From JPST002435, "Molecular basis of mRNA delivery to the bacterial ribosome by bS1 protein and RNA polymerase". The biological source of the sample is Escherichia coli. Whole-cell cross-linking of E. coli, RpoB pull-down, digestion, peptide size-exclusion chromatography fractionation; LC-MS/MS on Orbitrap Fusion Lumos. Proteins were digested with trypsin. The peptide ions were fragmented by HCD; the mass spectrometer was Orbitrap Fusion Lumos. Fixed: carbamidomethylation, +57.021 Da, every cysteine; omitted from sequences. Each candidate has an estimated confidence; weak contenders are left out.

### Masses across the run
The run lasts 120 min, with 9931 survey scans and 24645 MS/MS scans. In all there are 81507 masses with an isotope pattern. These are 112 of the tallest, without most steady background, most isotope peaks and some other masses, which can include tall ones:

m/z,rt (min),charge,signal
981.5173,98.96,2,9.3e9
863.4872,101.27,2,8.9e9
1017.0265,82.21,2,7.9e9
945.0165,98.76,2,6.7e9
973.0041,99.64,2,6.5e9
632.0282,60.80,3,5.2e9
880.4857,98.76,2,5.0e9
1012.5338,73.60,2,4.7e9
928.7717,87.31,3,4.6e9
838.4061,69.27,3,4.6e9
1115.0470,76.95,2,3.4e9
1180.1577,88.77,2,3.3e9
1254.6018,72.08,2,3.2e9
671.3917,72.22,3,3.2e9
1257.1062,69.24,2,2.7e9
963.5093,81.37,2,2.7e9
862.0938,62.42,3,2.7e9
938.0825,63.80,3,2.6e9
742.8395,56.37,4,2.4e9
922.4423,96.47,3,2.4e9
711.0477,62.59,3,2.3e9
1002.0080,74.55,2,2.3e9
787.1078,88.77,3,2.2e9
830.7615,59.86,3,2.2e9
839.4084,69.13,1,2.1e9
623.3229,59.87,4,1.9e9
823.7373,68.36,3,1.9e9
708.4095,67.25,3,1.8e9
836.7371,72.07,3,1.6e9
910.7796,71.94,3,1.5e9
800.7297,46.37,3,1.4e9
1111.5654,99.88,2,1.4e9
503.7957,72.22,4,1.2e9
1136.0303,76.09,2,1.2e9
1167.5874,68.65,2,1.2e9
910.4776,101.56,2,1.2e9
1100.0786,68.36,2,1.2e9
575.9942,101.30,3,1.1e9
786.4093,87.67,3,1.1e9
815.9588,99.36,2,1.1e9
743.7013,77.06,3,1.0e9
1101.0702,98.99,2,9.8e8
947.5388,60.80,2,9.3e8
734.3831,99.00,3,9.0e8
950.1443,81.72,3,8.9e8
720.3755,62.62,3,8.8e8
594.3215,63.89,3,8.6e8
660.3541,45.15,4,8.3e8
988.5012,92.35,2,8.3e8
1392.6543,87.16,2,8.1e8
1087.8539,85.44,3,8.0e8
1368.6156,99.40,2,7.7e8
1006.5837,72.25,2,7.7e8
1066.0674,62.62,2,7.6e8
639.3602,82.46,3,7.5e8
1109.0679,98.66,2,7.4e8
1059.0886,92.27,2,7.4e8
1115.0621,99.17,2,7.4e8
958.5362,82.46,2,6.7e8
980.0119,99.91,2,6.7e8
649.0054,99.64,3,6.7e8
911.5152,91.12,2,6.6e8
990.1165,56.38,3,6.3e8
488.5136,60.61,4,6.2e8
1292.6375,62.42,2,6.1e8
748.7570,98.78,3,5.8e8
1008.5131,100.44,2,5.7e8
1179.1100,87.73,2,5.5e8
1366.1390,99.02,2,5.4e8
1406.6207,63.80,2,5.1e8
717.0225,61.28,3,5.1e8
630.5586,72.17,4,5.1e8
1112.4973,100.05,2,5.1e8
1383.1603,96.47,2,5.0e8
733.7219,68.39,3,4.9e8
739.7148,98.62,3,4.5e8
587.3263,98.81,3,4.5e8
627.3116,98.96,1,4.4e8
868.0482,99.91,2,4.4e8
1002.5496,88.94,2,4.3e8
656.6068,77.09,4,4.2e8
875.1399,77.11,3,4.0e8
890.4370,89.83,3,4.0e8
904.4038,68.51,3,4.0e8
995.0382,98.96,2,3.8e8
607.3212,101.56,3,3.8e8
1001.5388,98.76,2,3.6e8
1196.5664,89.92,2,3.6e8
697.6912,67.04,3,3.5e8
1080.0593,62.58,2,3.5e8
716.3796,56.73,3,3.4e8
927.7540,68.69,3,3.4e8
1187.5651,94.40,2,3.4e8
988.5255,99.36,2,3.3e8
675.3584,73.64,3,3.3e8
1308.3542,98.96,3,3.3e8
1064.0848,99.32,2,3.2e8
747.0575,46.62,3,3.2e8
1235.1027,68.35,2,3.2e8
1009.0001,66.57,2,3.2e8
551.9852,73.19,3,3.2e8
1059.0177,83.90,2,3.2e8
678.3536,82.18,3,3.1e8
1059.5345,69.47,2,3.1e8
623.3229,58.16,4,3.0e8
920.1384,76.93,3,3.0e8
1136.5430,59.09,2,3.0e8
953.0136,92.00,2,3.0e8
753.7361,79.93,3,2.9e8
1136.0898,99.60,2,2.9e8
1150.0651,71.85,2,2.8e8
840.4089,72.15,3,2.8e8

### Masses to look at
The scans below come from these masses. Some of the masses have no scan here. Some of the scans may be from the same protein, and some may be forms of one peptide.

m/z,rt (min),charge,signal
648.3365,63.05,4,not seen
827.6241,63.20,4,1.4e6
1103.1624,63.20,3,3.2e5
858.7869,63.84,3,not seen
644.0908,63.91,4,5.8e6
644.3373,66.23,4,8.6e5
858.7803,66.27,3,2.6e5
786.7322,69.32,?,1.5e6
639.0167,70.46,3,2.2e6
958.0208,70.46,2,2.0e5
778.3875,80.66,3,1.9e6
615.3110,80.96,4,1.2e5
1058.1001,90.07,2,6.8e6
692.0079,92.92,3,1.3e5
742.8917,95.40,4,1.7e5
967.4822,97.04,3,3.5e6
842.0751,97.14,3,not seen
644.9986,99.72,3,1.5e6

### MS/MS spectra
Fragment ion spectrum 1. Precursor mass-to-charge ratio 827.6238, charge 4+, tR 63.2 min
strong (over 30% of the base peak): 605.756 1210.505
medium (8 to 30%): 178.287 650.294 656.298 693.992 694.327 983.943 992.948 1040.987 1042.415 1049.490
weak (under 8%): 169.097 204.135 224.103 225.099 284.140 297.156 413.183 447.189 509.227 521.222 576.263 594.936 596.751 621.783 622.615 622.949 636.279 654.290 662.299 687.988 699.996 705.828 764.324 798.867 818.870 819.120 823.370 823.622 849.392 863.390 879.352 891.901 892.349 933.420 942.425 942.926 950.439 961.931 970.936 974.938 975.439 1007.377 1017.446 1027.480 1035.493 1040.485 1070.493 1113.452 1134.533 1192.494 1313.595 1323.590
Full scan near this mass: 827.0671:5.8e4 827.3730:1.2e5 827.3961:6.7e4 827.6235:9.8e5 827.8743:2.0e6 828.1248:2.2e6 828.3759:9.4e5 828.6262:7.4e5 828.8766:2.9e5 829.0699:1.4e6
Labelled peaks:
m/z 204.135: y2 +GK
m/z 521.222: y5 +SDD
m/z 764.324: y7 +GW
m/z 879.352: y8 +D
m/z 1042.415: y9 +Y
m/z 1113.452: y10 +A
m/z 1210.505: y11 +P
m/z 605.756: y11^2
m/z 1323.590: y12 +I
m/z 662.299: y12^2
m/z 225.099: b2 +HS
m/z 1017.446: b8
m/z 509.227: b8^2
m/z 621.783: b10^2 +PQ
m/z 1313.595: b11 +A
m/z 705.828: b12^2 +P
m/z 798.867: b13^2 +W
m/z 863.390: b14^2 +E
m/z 891.901: b15^2 +G
m/z 594.936: b15^3
m/z 942.425: b16^2 +T
m/z 992.948: b17^2 +T
m/z 1049.490: b18^2 +I
m/z 699.996: b18^3
m/z 1192.494: y11-H2O
m/z 596.751: y11-H2O^2
m/z 933.420: b16-H2O^2
m/z 983.943: b17-H2O^2
m/z 1040.485: b18-H2O^2
m/z 1040.987: b18-NH3^2
m/z 823.370: precursor-NH3^4
m/z 169.097: internal AP
m/z 284.140: internal PW
m/z 297.156: internal APQ
m/z 413.183: internal PWE
m/z 447.189: internal PAYD
m/z 823.622: precursor-NH3^4 isotope
m/z 942.926: b16^2 isotope
Proposed peptide: HSWYKDEAPQAPWEGTTIPAYDGWSDDGK, probability 99%
Protein: Hydrogenase-2 large chain (hybC, P0ACE1)

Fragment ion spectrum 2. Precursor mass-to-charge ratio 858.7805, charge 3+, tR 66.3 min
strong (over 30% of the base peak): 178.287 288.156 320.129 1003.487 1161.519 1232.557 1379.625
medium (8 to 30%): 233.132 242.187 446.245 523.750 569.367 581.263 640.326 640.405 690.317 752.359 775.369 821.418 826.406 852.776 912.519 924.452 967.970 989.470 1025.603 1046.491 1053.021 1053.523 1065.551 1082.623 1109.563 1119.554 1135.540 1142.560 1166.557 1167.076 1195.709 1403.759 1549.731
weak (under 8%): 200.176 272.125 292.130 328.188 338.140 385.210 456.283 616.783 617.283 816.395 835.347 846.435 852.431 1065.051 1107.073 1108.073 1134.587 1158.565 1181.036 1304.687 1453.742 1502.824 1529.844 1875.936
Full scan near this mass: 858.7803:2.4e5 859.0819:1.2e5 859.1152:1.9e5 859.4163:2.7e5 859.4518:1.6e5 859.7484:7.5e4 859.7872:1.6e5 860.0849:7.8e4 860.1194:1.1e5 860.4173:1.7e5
Labelled peaks:
m/z 446.245: y4
m/z 640.326: y6 +GH
m/z 826.406: y7 +W
m/z 989.470: y8 +Y
m/z 1046.491: y9 +G
m/z 523.750: y9^2
m/z 1161.519: y10 +N(deam)
m/z 581.263: y10^2
m/z 1232.557: y11 +A
m/z 616.783: y11^2
m/z 1379.625: y12 +F
m/z 690.317: y12^2
m/z 1549.731: y14 +GI
m/z 775.369: y14^2
m/z 924.452: y17^2 +GQL
m/z 967.970: y18^2 +S
m/z 1003.487: y19^2 +A
m/z 1053.021: y20^2 +V
m/z 1109.563: y21^2 +L
m/z 1167.076: y22^2 +D
m/z 242.187: b2 +IK
m/z 569.367: b5 +DLV
m/z 640.405: b6 +A
m/z 912.519: b9 +SGQ
m/z 1025.603: b10 +L
m/z 1082.623: b11 +G
m/z 1195.709: b12 +I
m/z 1065.051: b20^2
m/z 1158.565: y22-NH3^2
m/z 852.776: precursor-H2O^3
m/z 328.188: internal DLV
m/z 456.283: internal KDLV
m/z 617.283: y11^2 isotope
m/z 1053.523: y20^2 isotope
m/z 1065.551: b20^2 isotope
Proposed peptide: IKDLVASGQLGIFAN(deam)GYWGHPAMK, probability 99%
Protein: Hydrogenase-2 large chain (hybC, P0ACE1)

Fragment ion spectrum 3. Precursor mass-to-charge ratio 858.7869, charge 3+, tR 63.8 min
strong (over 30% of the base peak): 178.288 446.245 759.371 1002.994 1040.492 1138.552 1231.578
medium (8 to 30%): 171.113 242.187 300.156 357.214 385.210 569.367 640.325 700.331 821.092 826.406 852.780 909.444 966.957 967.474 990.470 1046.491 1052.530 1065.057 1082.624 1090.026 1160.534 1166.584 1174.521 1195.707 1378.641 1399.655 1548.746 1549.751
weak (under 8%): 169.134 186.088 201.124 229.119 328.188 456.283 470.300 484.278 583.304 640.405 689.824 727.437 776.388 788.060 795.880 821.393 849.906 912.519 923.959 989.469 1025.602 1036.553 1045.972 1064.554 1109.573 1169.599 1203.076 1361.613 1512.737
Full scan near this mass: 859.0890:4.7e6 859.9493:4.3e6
Labelled peaks:
m/z 446.245: y4
m/z 583.304: y5 +H
m/z 640.325: y6 +G
m/z 826.406: y7 +W
m/z 989.469: y8 +Y
m/z 1046.491: y9 +G
m/z 1160.534: y10 +N
m/z 1231.578: y11 +A
m/z 1378.641: y12 +F
m/z 689.824: y12^2
m/z 1548.746: y14 +GI
m/z 923.959: y17^2 +GQL
m/z 967.474: y18^2 +S
m/z 1002.994: y19^2 +A
m/z 1052.530: y20^2 +V
m/z 1166.584: y22^2 +DL
m/z 242.187: b2 +IK
m/z 357.214: b3 +D
m/z 470.300: b4 +L
m/z 569.367: b5 +V
m/z 640.405: b6 +A
m/z 727.437: b7 +S
m/z 912.519: b9 +GQ
m/z 1025.602: b10 +L
m/z 1082.624: b11 +G
m/z 1195.707: b12 +I
m/z 1064.554: b20^2
m/z 1361.613: y12-NH3
m/z 852.780: precursor-NH3^3
m/z 171.113: internal VA
m/z 186.088: internal GQ
m/z 201.124: internal DL-CO
m/z 229.119: internal DL
m/z 328.188: internal DLV
m/z 456.283: internal KDLV
m/z 990.470: y8 isotope
m/z 1065.057: b20^2 isotope
m/z 1549.751: y14 isotope
Proposed peptide: IKDLVASGQLGIFANGYWGHPAMK as its M+1 isotope, probability 99%
Protein: Hydrogenase-2 large chain (hybC, P0ACE1)

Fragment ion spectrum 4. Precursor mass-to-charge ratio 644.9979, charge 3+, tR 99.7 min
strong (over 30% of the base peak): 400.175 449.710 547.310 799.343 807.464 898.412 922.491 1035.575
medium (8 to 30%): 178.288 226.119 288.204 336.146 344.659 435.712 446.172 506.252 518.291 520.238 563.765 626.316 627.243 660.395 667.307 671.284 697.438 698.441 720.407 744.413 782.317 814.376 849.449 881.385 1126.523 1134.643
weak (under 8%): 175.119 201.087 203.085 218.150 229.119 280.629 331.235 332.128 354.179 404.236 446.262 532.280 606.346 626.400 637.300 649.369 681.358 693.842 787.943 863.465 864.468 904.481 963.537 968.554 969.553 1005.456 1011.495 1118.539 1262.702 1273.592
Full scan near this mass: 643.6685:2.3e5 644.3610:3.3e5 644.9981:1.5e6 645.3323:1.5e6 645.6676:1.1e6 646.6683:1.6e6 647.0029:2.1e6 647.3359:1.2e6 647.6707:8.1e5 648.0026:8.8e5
Labelled peaks:
m/z 218.150: y2 +AK
m/z 331.235: y3 +L
m/z 446.262: y4 +D
m/z 547.310: y5 +T
m/z 660.395: y6 +L
m/z 807.464: y7 +F
m/z 404.236: y7^2
m/z 922.491: y8 +D
m/z 1035.575: y9 +L
m/z 518.291: y9^2
m/z 1134.643: y10 +V
m/z 1262.702: y11 +Q
m/z 744.413: y13^2 +PQ
m/z 203.085: b2 +MA
m/z 332.128: b3 +E
m/z 446.172: b4 +N
m/z 671.284: b6 +PQ
m/z 799.343: b7 +Q
m/z 898.412: b8 +V
m/z 1011.495: b9 +L
m/z 1126.523: b10 +D
m/z 1273.592: b11 +F
m/z 904.481: y8-H2O
m/z 782.317: b7-NH3
m/z 881.385: b8-NH3
m/z 201.087: internal AE
m/z 226.119: internal PQ
m/z 229.119: internal LD
m/z 354.179: internal PQQ
m/z 681.358: internal PQQVLD
Proposed peptide: MAENPQQVLDFLTDLAK, probability 99%
Protein: Oligopeptidase A (prlC, P27298)

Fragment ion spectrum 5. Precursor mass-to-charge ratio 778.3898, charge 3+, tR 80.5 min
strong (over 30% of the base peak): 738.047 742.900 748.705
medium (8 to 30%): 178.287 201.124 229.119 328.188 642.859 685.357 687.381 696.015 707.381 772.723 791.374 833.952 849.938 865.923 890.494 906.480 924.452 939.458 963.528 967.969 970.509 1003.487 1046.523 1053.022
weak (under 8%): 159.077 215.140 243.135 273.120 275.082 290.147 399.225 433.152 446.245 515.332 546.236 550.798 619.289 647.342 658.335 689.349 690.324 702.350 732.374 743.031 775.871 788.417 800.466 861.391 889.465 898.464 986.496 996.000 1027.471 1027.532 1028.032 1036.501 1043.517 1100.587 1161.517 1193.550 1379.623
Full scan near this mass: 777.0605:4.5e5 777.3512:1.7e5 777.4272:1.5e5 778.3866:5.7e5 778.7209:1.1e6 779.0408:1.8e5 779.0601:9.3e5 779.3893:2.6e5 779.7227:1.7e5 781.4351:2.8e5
Relative to scan 2, this peptide measures about 241.17 Da lighter. Shared peaks include scan 2's y4, y10, y12, y17^2, y18^2, y19^2 and y20^2. Shifted by that mass: scan 2's b5 to 328.188 (b3 here), b6 to 399.225 (b4 here).
Labelled peaks:
m/z 446.245: y4
m/z 1161.517: y10
m/z 1379.623: y12 +FA
m/z 924.452: y17^2
m/z 967.969: y18^2 +S
m/z 1003.487: y19^2 +A
m/z 1053.022: y20^2 +V
m/z 702.350: y20^3
m/z 229.119: b2 +DL
m/z 328.188: b3 +V
m/z 399.225: b4 +A
m/z 201.124: a2
Proposed peptide: DLVASGQLGIFAN(deam)GYWGHPAMK, probability 80%
Protein: Hydrogenase-2 large chain (hybC, P0ACE1), if the peptide is right

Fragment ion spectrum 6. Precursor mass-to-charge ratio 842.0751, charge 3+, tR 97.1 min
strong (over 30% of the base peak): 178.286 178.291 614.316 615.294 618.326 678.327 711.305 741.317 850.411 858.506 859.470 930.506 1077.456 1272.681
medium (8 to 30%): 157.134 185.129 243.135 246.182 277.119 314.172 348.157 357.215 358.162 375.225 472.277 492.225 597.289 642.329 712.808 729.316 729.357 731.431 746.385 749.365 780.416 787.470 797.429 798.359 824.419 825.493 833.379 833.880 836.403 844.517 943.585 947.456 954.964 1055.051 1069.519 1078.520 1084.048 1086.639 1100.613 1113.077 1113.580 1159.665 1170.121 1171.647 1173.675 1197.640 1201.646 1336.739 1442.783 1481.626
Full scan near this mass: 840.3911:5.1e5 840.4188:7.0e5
Labelled peaks:
m/z 246.182: y2 +VK
m/z 375.225: y3 +E
m/z 618.326: y5 +GW
m/z 746.385: y6 +Q
m/z 859.470: y7 +L
m/z 930.506: y8 +A
m/z 1100.613: y10 +GL
m/z 1171.647: y11 +A
m/z 1077.456: b8
m/z 712.808: b11^2 +FEA
m/z 1481.626: b12 +G
m/z 741.317: b12^2
m/z 833.379: b14^2 +LA
m/z 357.215: y3-H2O
m/z 729.357: y6-NH3
m/z 836.403: precursor-NH3^3
m/z 348.157: internal FEA
m/z 833.880: b14^2 isotope
Proposed peptide: HEYFIEEEFEAGLALQGWEVK, probability 99%
Protein: SsrA-binding protein (smpB, P0A834)

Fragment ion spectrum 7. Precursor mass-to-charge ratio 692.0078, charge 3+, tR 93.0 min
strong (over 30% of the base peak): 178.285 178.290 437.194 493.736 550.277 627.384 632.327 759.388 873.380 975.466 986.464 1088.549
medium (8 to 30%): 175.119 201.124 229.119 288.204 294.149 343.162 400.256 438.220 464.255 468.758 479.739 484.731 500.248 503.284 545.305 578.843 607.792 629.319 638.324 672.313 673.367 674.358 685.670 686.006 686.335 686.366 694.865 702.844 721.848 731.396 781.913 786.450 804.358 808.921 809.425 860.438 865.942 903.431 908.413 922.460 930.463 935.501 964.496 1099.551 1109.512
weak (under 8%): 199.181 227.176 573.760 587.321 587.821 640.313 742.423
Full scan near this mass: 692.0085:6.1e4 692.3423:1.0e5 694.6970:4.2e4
Labelled peaks:
m/z 503.284: y4
m/z 632.327: y5 +E
m/z 731.396: y6 +V
m/z 860.438: y7 +E
m/z 975.466: y8 +D
m/z 1088.549: y9 +L
m/z 229.119: b2 +DI
m/z 500.248: b4 +RD
m/z 873.380: b7 +PM(ox)E
m/z 437.194: b7^2
m/z 986.464: b8 +L
m/z 493.736: b8^2
m/z 1099.551: b9 +L
m/z 550.277: b9^2
m/z 607.792: b10^2 +D
m/z 672.313: b11^2 +E
m/z 721.848: b12^2 +V
m/z 922.460: b8-CH4SO
m/z 484.731: b8-H2O^2
m/z 201.124: a2
m/z 686.006: precursor-H2O^3
m/z 686.335: precursor-NH3^3
m/z 199.181: internal LL-CO
m/z 227.176: internal LL
m/z 343.162: internal VEN
Proposed peptide: DIRDPM(ox)ELLDEVENELK, probability 99%
Protein: Peptide chain release factor 3 (prfC, P0A7I6)

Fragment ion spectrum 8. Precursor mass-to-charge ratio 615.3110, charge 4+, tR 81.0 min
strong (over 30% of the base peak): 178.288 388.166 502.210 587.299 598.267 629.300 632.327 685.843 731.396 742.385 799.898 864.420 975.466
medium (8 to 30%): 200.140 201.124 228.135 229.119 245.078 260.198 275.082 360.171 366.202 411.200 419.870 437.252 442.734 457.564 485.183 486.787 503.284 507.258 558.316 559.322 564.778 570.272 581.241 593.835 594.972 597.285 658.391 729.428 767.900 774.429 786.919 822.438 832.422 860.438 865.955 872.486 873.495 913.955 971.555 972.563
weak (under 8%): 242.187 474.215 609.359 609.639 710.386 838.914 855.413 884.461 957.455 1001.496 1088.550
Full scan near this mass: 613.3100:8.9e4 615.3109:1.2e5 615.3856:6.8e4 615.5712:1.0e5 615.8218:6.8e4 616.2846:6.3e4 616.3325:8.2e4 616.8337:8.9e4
Against scan 7, this peptide measures about 384.21 Da heavier. The peaks in common include scan 7's y4, y5, y6, y7, y8 and y9. Shifted by that mass, divided by the ion's charge: scan 7's b4 to 884.461 (b7 here), b7^2 to 629.300 (b10^2 here), b8^2 to 685.843 (b11^2 here), b9^2 to 742.385 (b12^2 here), b10^2 to 799.898 (b13^2 here).
Labelled peaks:
m/z 260.198: y2 +LK
m/z 503.284: y4 +NE
m/z 632.327: y5 +E
m/z 731.396: y6 +V
m/z 366.202: y6^2
m/z 860.438: y7 +E
m/z 975.466: y8 +D
m/z 1088.550: y9 +L
m/z 229.119: b2 +LD
m/z 884.461: b7
m/z 442.734: b7^2
m/z 564.778: b9^2 +PM(ox)
m/z 629.300: b10^2 +E
m/z 419.870: b10^3
m/z 685.843: b11^2 +L
m/z 457.564: b11^3
m/z 742.385: b12^2 +L
m/z 799.898: b13^2 +D
m/z 864.420: b14^2 +E
m/z 913.955: b15^2 +V
m/z 609.639: b15^3
m/z 242.187: y2-H2O
m/z 957.455: y8-H2O
m/z 855.413: b14-H2O^2
m/z 201.124: a2
m/z 245.078: internal DE
Proposed peptide: LDRDIRDPM(ox)ELLDEVENELK, probability 99%
Protein: Peptide chain release factor 3 (prfC, P0A7I6)

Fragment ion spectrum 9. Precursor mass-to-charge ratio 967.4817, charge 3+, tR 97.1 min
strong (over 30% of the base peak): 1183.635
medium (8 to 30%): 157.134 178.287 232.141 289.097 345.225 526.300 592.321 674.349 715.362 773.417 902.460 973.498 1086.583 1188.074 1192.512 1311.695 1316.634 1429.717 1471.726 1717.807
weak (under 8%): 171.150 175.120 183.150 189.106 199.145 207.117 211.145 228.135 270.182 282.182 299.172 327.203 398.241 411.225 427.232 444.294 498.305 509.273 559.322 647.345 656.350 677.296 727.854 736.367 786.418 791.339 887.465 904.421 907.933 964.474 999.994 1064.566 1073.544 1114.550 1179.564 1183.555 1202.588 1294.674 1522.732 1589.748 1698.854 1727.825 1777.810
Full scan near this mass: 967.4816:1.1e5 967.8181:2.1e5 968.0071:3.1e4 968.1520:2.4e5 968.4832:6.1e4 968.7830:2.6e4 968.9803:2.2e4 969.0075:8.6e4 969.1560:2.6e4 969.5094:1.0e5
Labelled peaks:
m/z 175.120: y1 +R
m/z 232.141: y2 +G
m/z 345.225: y3 +L
m/z 444.294: y4 +V
m/z 559.322: y5 +D
m/z 674.349: y6 +D
m/z 773.417: y7 +V
m/z 902.460: y8 +E
m/z 973.498: y9 +A
m/z 1086.583: y10 +L
m/z 1183.635: y11 +P
m/z 592.321: y11^2
m/z 1311.695: y12 +Q
m/z 656.350: y12^2
m/z 1471.726: y13 +C
m/z 736.367: y13^2
m/z 1698.854: y15 +NL
m/z 1188.074: y20^2
m/z 199.145: b2 +VV
m/z 270.182: b3 +A
m/z 398.241: b4 +Q
m/z 526.300: b6 +GA
m/z 786.418: b8 +PY
m/z 887.465: b9 +T
m/z 1073.544: b10 +W
m/z 1202.588: b11 +E
m/z 1316.634: b12 +N
m/z 1429.717: b13 +L
m/z 1589.748: b14 +C
m/z 1717.807: b15 +Q
m/z 1294.674: y12-NH3
m/z 647.345: y12-H2O^2
m/z 727.854: y13-NH3^2
m/z 1179.564: y20-NH3^2
m/z 509.273: b6-NH3
m/z 171.150: a2
m/z 498.305: a6
m/z 183.150: internal PL-CO
m/z 211.145: internal PL
m/z 228.135: internal NL
m/z 282.182: internal PLA
m/z 289.097: internal CQ
m/z 299.172: internal VAQ
m/z 411.225: internal PLAE
m/z 677.296: internal PYTWE
m/z 791.339: internal PYTWEN
Proposed peptide: VVAQGAPYTWENLCQPLAEVDDVLGR, probability 99%
Protein: Oligopeptidase A (prlC, P27298)

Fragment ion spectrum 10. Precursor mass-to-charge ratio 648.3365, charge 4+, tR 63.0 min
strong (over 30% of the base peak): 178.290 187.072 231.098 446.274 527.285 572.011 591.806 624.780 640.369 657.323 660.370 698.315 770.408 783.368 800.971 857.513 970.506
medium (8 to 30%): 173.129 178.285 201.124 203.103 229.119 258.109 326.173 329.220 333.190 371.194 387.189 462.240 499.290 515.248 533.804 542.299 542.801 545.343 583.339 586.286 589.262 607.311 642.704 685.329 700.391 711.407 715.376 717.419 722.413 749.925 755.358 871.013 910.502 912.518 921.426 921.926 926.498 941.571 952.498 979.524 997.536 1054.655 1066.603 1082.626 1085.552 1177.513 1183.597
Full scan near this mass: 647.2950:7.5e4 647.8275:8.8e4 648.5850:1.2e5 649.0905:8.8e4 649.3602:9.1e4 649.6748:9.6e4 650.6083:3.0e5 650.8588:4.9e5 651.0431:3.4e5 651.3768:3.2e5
Against scan 2, the neutral mass is about 16.00 Da heavier. The peaks in common include scan 2's b9 and b11. Moved by the same mass, divided by the ion's charge: scan 2's y4 to 462.240, y10 to 1177.513, y10^2 to 589.262, y11^2 to 624.780, y12^2 to 698.315.
Labelled peaks:
m/z 462.240: y4
m/z 1177.513: y10
m/z 589.262: y10^2
m/z 624.780: y11^2 +A
m/z 698.315: y12^2 +F
m/z 783.368: y14^2 +GI
m/z 912.518: b9
m/z 1082.626: b11 +LG
m/z 329.220: a3
Proposed peptide: IKDLVASGQLGIFAN(deam)GYWGHPAM(ox)K, probability 75%
Protein: Hydrogenase-2 large chain (hybC, P0ACE1), if the peptide is right

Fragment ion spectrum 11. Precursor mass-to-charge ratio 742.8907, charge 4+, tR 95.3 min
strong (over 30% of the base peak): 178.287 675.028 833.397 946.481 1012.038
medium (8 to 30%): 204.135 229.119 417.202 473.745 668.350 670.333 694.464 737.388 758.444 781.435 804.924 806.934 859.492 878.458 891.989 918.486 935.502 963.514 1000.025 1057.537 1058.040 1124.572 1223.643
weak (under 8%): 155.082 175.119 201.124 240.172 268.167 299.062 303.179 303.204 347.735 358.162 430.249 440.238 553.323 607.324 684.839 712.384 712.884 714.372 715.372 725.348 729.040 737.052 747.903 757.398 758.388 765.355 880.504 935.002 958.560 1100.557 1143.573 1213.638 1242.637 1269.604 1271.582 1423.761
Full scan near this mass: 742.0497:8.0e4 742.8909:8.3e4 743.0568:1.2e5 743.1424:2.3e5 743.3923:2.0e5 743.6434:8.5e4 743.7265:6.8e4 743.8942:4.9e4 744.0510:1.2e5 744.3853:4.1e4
Labelled peaks:
m/z 175.119: y1 +R
m/z 303.179: y2 +Q
m/z 553.323: y4 +IH
m/z 668.350: y5 +D
m/z 781.435: y6 +L
m/z 880.504: y7 +V
m/z 1124.572: y9 +DE
m/z 1223.643: y10 +V
m/z 1423.761: y12 +SL
m/z 712.384: y12^2
m/z 747.903: y13^2 +A
m/z 804.924: y14^2 +N
m/z 878.458: y15^2 +F
m/z 935.002: y16^2 +I
m/z 963.514: y17^2 +G
m/z 1012.038: y18^2 +P
m/z 675.028: y18^3
m/z 440.238: b3 +RWP
m/z 670.333: b5 +TE
m/z 833.397: b6 +Y
m/z 417.202: b6^2
m/z 946.481: b7 +L
m/z 473.745: b7^2
m/z 1100.557: b9 +PG
m/z 1213.638: b10 +I
m/z 607.324: b10^2
m/z 918.486: a7
m/z 155.082: internal PG
m/z 201.124: internal SL
m/z 229.119: internal EV
m/z 268.167: internal LPG
m/z 712.884: y12^2 isotope
Proposed peptide: RWPTEYLPGIFNASLVDEVLDIHQR, probability 99%
Protein: Cysteine synthase B (cysM, P16703)

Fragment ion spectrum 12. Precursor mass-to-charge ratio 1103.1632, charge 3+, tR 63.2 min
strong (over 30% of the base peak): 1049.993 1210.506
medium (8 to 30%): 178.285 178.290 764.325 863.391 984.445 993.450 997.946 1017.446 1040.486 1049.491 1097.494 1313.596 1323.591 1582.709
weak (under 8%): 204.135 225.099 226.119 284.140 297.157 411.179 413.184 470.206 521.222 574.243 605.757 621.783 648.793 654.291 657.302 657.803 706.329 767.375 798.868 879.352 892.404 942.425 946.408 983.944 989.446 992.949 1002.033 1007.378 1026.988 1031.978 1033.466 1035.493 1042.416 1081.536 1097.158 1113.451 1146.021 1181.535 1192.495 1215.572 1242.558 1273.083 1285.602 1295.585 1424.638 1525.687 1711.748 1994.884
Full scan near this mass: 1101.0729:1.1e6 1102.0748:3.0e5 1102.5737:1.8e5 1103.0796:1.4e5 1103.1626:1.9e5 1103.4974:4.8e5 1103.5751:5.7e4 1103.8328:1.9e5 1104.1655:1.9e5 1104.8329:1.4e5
The same neutral mass as scan 1, in a different charge state and at about the same time. The peaks in common include scan 1's y5, y7, y8, y9, y10, y11, y11^2 and y12.
Labelled peaks:
m/z 204.135: y2 +GK
m/z 521.222: y5 +SDD
m/z 764.325: y7 +GW
m/z 879.352: y8 +D
m/z 1042.416: y9 +Y
m/z 1113.451: y10 +A
m/z 1210.506: y11 +P
m/z 605.757: y11^2
m/z 1323.591: y12 +I
m/z 1424.638: y13 +T
m/z 1525.687: y14 +T
m/z 1582.709: y15 +G
m/z 1711.748: y16 +E
m/z 1994.884: y18 +PW
m/z 997.946: y18^2
m/z 1033.466: y19^2 +A
m/z 1097.494: y20^2 +Q
m/z 1146.021: y21^2 +P
m/z 1181.535: y22^2 +A
m/z 225.099: b2 +HS
m/z 411.179: b3 +W
m/z 574.243: b4 +Y
m/z 946.408: b7 +KDE
m/z 1017.446: b8 +A
m/z 1242.558: b10 +PQ
m/z 621.783: b10^2
m/z 1313.596: b11 +A
m/z 657.302: b11^2
m/z 798.868: b13^2 +PW
m/z 863.391: b14^2 +E
m/z 942.425: b16^2 +GT
m/z 992.949: b17^2 +T
m/z 1049.491: b18^2 +I
m/z 1192.495: y11-H2O
m/z 1295.585: b11-H2O
m/z 648.793: b11-NH3^2
m/z 983.944: b17-H2O^2
m/z 1040.486: b18-H2O^2
m/z 989.446: a8
m/z 1285.602: a11
m/z 1097.158: precursor-H2O^3
m/z 226.119: internal PQ
m/z 284.140: internal PW
m/z 297.157: internal APQ
m/z 413.184: internal PWE
m/z 470.206: internal PWEG
m/z 657.803: b11^2 isotope
m/z 984.445: b17-H2O^2 isotope
m/z 993.450: b17^2 isotope
m/z 1049.993: b18^2 isotope
Proposed peptide: HSWYKDEAPQAPWEGTTIPAYDGWSDDGK, probability 99%
Protein: Hydrogenase-2 large chain (hybC, P0ACE1)

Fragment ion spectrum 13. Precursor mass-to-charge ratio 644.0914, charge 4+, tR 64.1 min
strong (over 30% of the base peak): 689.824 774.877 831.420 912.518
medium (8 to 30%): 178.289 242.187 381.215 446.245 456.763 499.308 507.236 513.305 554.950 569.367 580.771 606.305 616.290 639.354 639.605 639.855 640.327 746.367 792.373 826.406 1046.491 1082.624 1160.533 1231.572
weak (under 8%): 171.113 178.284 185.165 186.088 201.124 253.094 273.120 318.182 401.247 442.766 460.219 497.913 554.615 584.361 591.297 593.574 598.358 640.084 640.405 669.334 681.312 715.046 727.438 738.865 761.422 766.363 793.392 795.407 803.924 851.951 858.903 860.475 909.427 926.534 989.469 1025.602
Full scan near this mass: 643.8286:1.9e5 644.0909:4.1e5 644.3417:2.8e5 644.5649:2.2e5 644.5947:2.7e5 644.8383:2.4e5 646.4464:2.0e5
Relative to scan 2, the neutral mass is about 0.98 Da lighter. Recurring here: scan 2's b9, b10, b11, y4, y6, y7, y8 and y9. Shifted by that mass, divided by the ion's charge: that scan's y10 to 1160.533, y10^2 to 580.771, y11 to 1231.572, y11^2 to 616.290, y12^2 to 689.824.
Labelled peaks:
m/z 446.245: y4
m/z 640.327: y6 +GH
m/z 826.406: y7 +W
m/z 989.469: y8 +Y
m/z 1046.491: y9 +G
m/z 1160.533: y10 +N
m/z 580.771: y10^2
m/z 1231.572: y11 +A
m/z 616.290: y11^2
m/z 689.824: y12^2 +F
m/z 460.219: y12^3
m/z 746.367: y13^2 +I
m/z 497.913: y13^3
m/z 774.877: y14^2 +G
m/z 831.420: y15^2 +L
m/z 554.615: y15^3
m/z 242.187: b2 +IK
m/z 569.367: b5 +DLV
m/z 640.405: b6 +A
m/z 727.438: b7 +S
m/z 912.518: b9 +GQ
m/z 456.763: b9^2
m/z 1025.602: b10 +L
m/z 513.305: b10^2
m/z 1082.624: b11 +G
m/z 598.358: b12^2 +I
m/z 681.312: y12-NH3^2
m/z 766.363: y14-NH3^2
m/z 171.113: internal VA
m/z 186.088: internal GQ
m/z 273.120: internal SGQ
m/z 318.182: internal GIF
m/z 554.950: y15^3 isotope
Proposed peptide: IKDLVASGQLGIFANGYWGHPAMK, probability 99%
Protein: Hydrogenase-2 large chain (hybC, P0ACE1)

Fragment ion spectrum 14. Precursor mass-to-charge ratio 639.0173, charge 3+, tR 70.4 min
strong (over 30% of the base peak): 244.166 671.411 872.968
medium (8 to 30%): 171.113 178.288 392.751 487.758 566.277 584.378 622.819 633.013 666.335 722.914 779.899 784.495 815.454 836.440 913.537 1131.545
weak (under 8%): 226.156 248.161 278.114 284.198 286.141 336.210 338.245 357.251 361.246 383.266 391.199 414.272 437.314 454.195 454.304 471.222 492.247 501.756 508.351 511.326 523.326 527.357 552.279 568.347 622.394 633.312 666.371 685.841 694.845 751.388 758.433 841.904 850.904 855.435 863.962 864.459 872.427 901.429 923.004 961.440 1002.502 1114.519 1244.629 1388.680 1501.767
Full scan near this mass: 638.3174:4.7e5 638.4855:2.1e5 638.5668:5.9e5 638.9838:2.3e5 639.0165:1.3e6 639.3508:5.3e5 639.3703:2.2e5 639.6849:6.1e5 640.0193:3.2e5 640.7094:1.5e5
Labelled peaks:
m/z 244.166: y2 +PK
m/z 357.251: y3 +L
m/z 414.272: y4 +G
m/z 527.357: y5 +I
m/z 584.378: y6 +G
m/z 671.411: y7 +S
m/z 336.210: y7^2
m/z 784.495: y8 +L
m/z 392.751: y8^2
m/z 913.537: y9 +E
m/z 666.371: y12^2 +RDF
m/z 722.914: y13^2 +L
m/z 758.433: y14^2 +A
m/z 815.454: y15^2 +N
m/z 872.968: y16^2 +D
m/z 171.113: b2 +AV
m/z 286.141: b3 +D
m/z 471.222: b5 +NA
m/z 855.435: b8 +LRD
m/z 1002.502: b9 +F
m/z 501.756: b9^2
m/z 1131.545: b10 +E
m/z 566.277: b10^2
m/z 1244.629: b11 +L
m/z 622.819: b11^2
m/z 666.335: b12^2 +S
m/z 1388.680: b13 +G
m/z 694.845: b13^2
m/z 1501.767: b14 +I
m/z 751.388: b14^2
m/z 779.899: b15^2 +G
m/z 836.440: b16^2 +L
m/z 226.156: y2-H2O
m/z 863.962: y16-H2O^2
m/z 864.459: y16-NH3^2
m/z 454.195: b5-NH3
m/z 1114.519: b10-NH3
m/z 685.841: b13-H2O^2
m/z 633.013: precursor-H2O^3
m/z 284.198: internal IGL
Proposed peptide: AVDNALRDFELSGIGLPK, probability 99%
Protein: Oligopeptidase A (prlC, P27298)

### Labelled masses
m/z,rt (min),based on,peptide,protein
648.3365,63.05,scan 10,IKDLVASGQLGIFAN(deam)GYWGHPAM(ox)K (uncertain),"hybC, if the peptide is right"
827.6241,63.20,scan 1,HSWYKDEAPQAPWEGTTIPAYDGWSDDGK,hybC
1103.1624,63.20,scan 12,HSWYKDEAPQAPWEGTTIPAYDGWSDDGK,hybC
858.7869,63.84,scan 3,IKDLVASGQLGIFANGYWGHPAMK as its M+1 isotope,hybC
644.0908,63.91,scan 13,IKDLVASGQLGIFANGYWGHPAMK,hybC
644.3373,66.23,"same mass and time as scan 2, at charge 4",IKDLVASGQLGIFAN(deam)GYWGHPAMK,hybC
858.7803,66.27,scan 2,IKDLVASGQLGIFAN(deam)GYWGHPAMK,hybC
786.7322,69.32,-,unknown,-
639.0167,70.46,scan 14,AVDNALRDFELSGIGLPK,prlC
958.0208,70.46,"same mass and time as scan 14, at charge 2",AVDNALRDFELSGIGLPK,prlC
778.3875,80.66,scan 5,DLVASGQLGIFAN(deam)GYWGHPAMK (uncertain),"hybC, if the peptide is right"
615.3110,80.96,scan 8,LDRDIRDPM(ox)ELLDEVENELK,prfC
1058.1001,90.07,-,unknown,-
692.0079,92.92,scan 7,DIRDPM(ox)ELLDEVENELK,prfC
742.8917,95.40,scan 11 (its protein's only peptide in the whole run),RWPTEYLPGIFNASLVDEVLDIHQR,cysM (rests on one peptide)
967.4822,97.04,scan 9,VVAQGAPYTWENLCQPLAEVDDVLGR,prlC
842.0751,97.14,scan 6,HEYFIEEEFEAGLALQGWEVK,smpB
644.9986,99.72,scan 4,MAENPQQVLDFLTDLAK,prlC

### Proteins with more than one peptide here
- Scans 1, 2, 3, 12 and 13: 2 peptides of Hydrogenase-2 large chain (hybC, P0ACE1). These scans cover residues 155-178 and 333-361 of its 567 residues. Scans 5 and 10 may belong here too.
- Scans 4, 9 and 14: 3 peptides of Oligopeptidase A (prlC, P27298). These scans cover residues 40-65, 129-146 and 287-303 of its 680 residues.
- Scans 7 and 8: 2 peptides of Peptide chain release factor 3 (prfC, P0A7I6). These scans cover residues 144-163 of its 529 residues.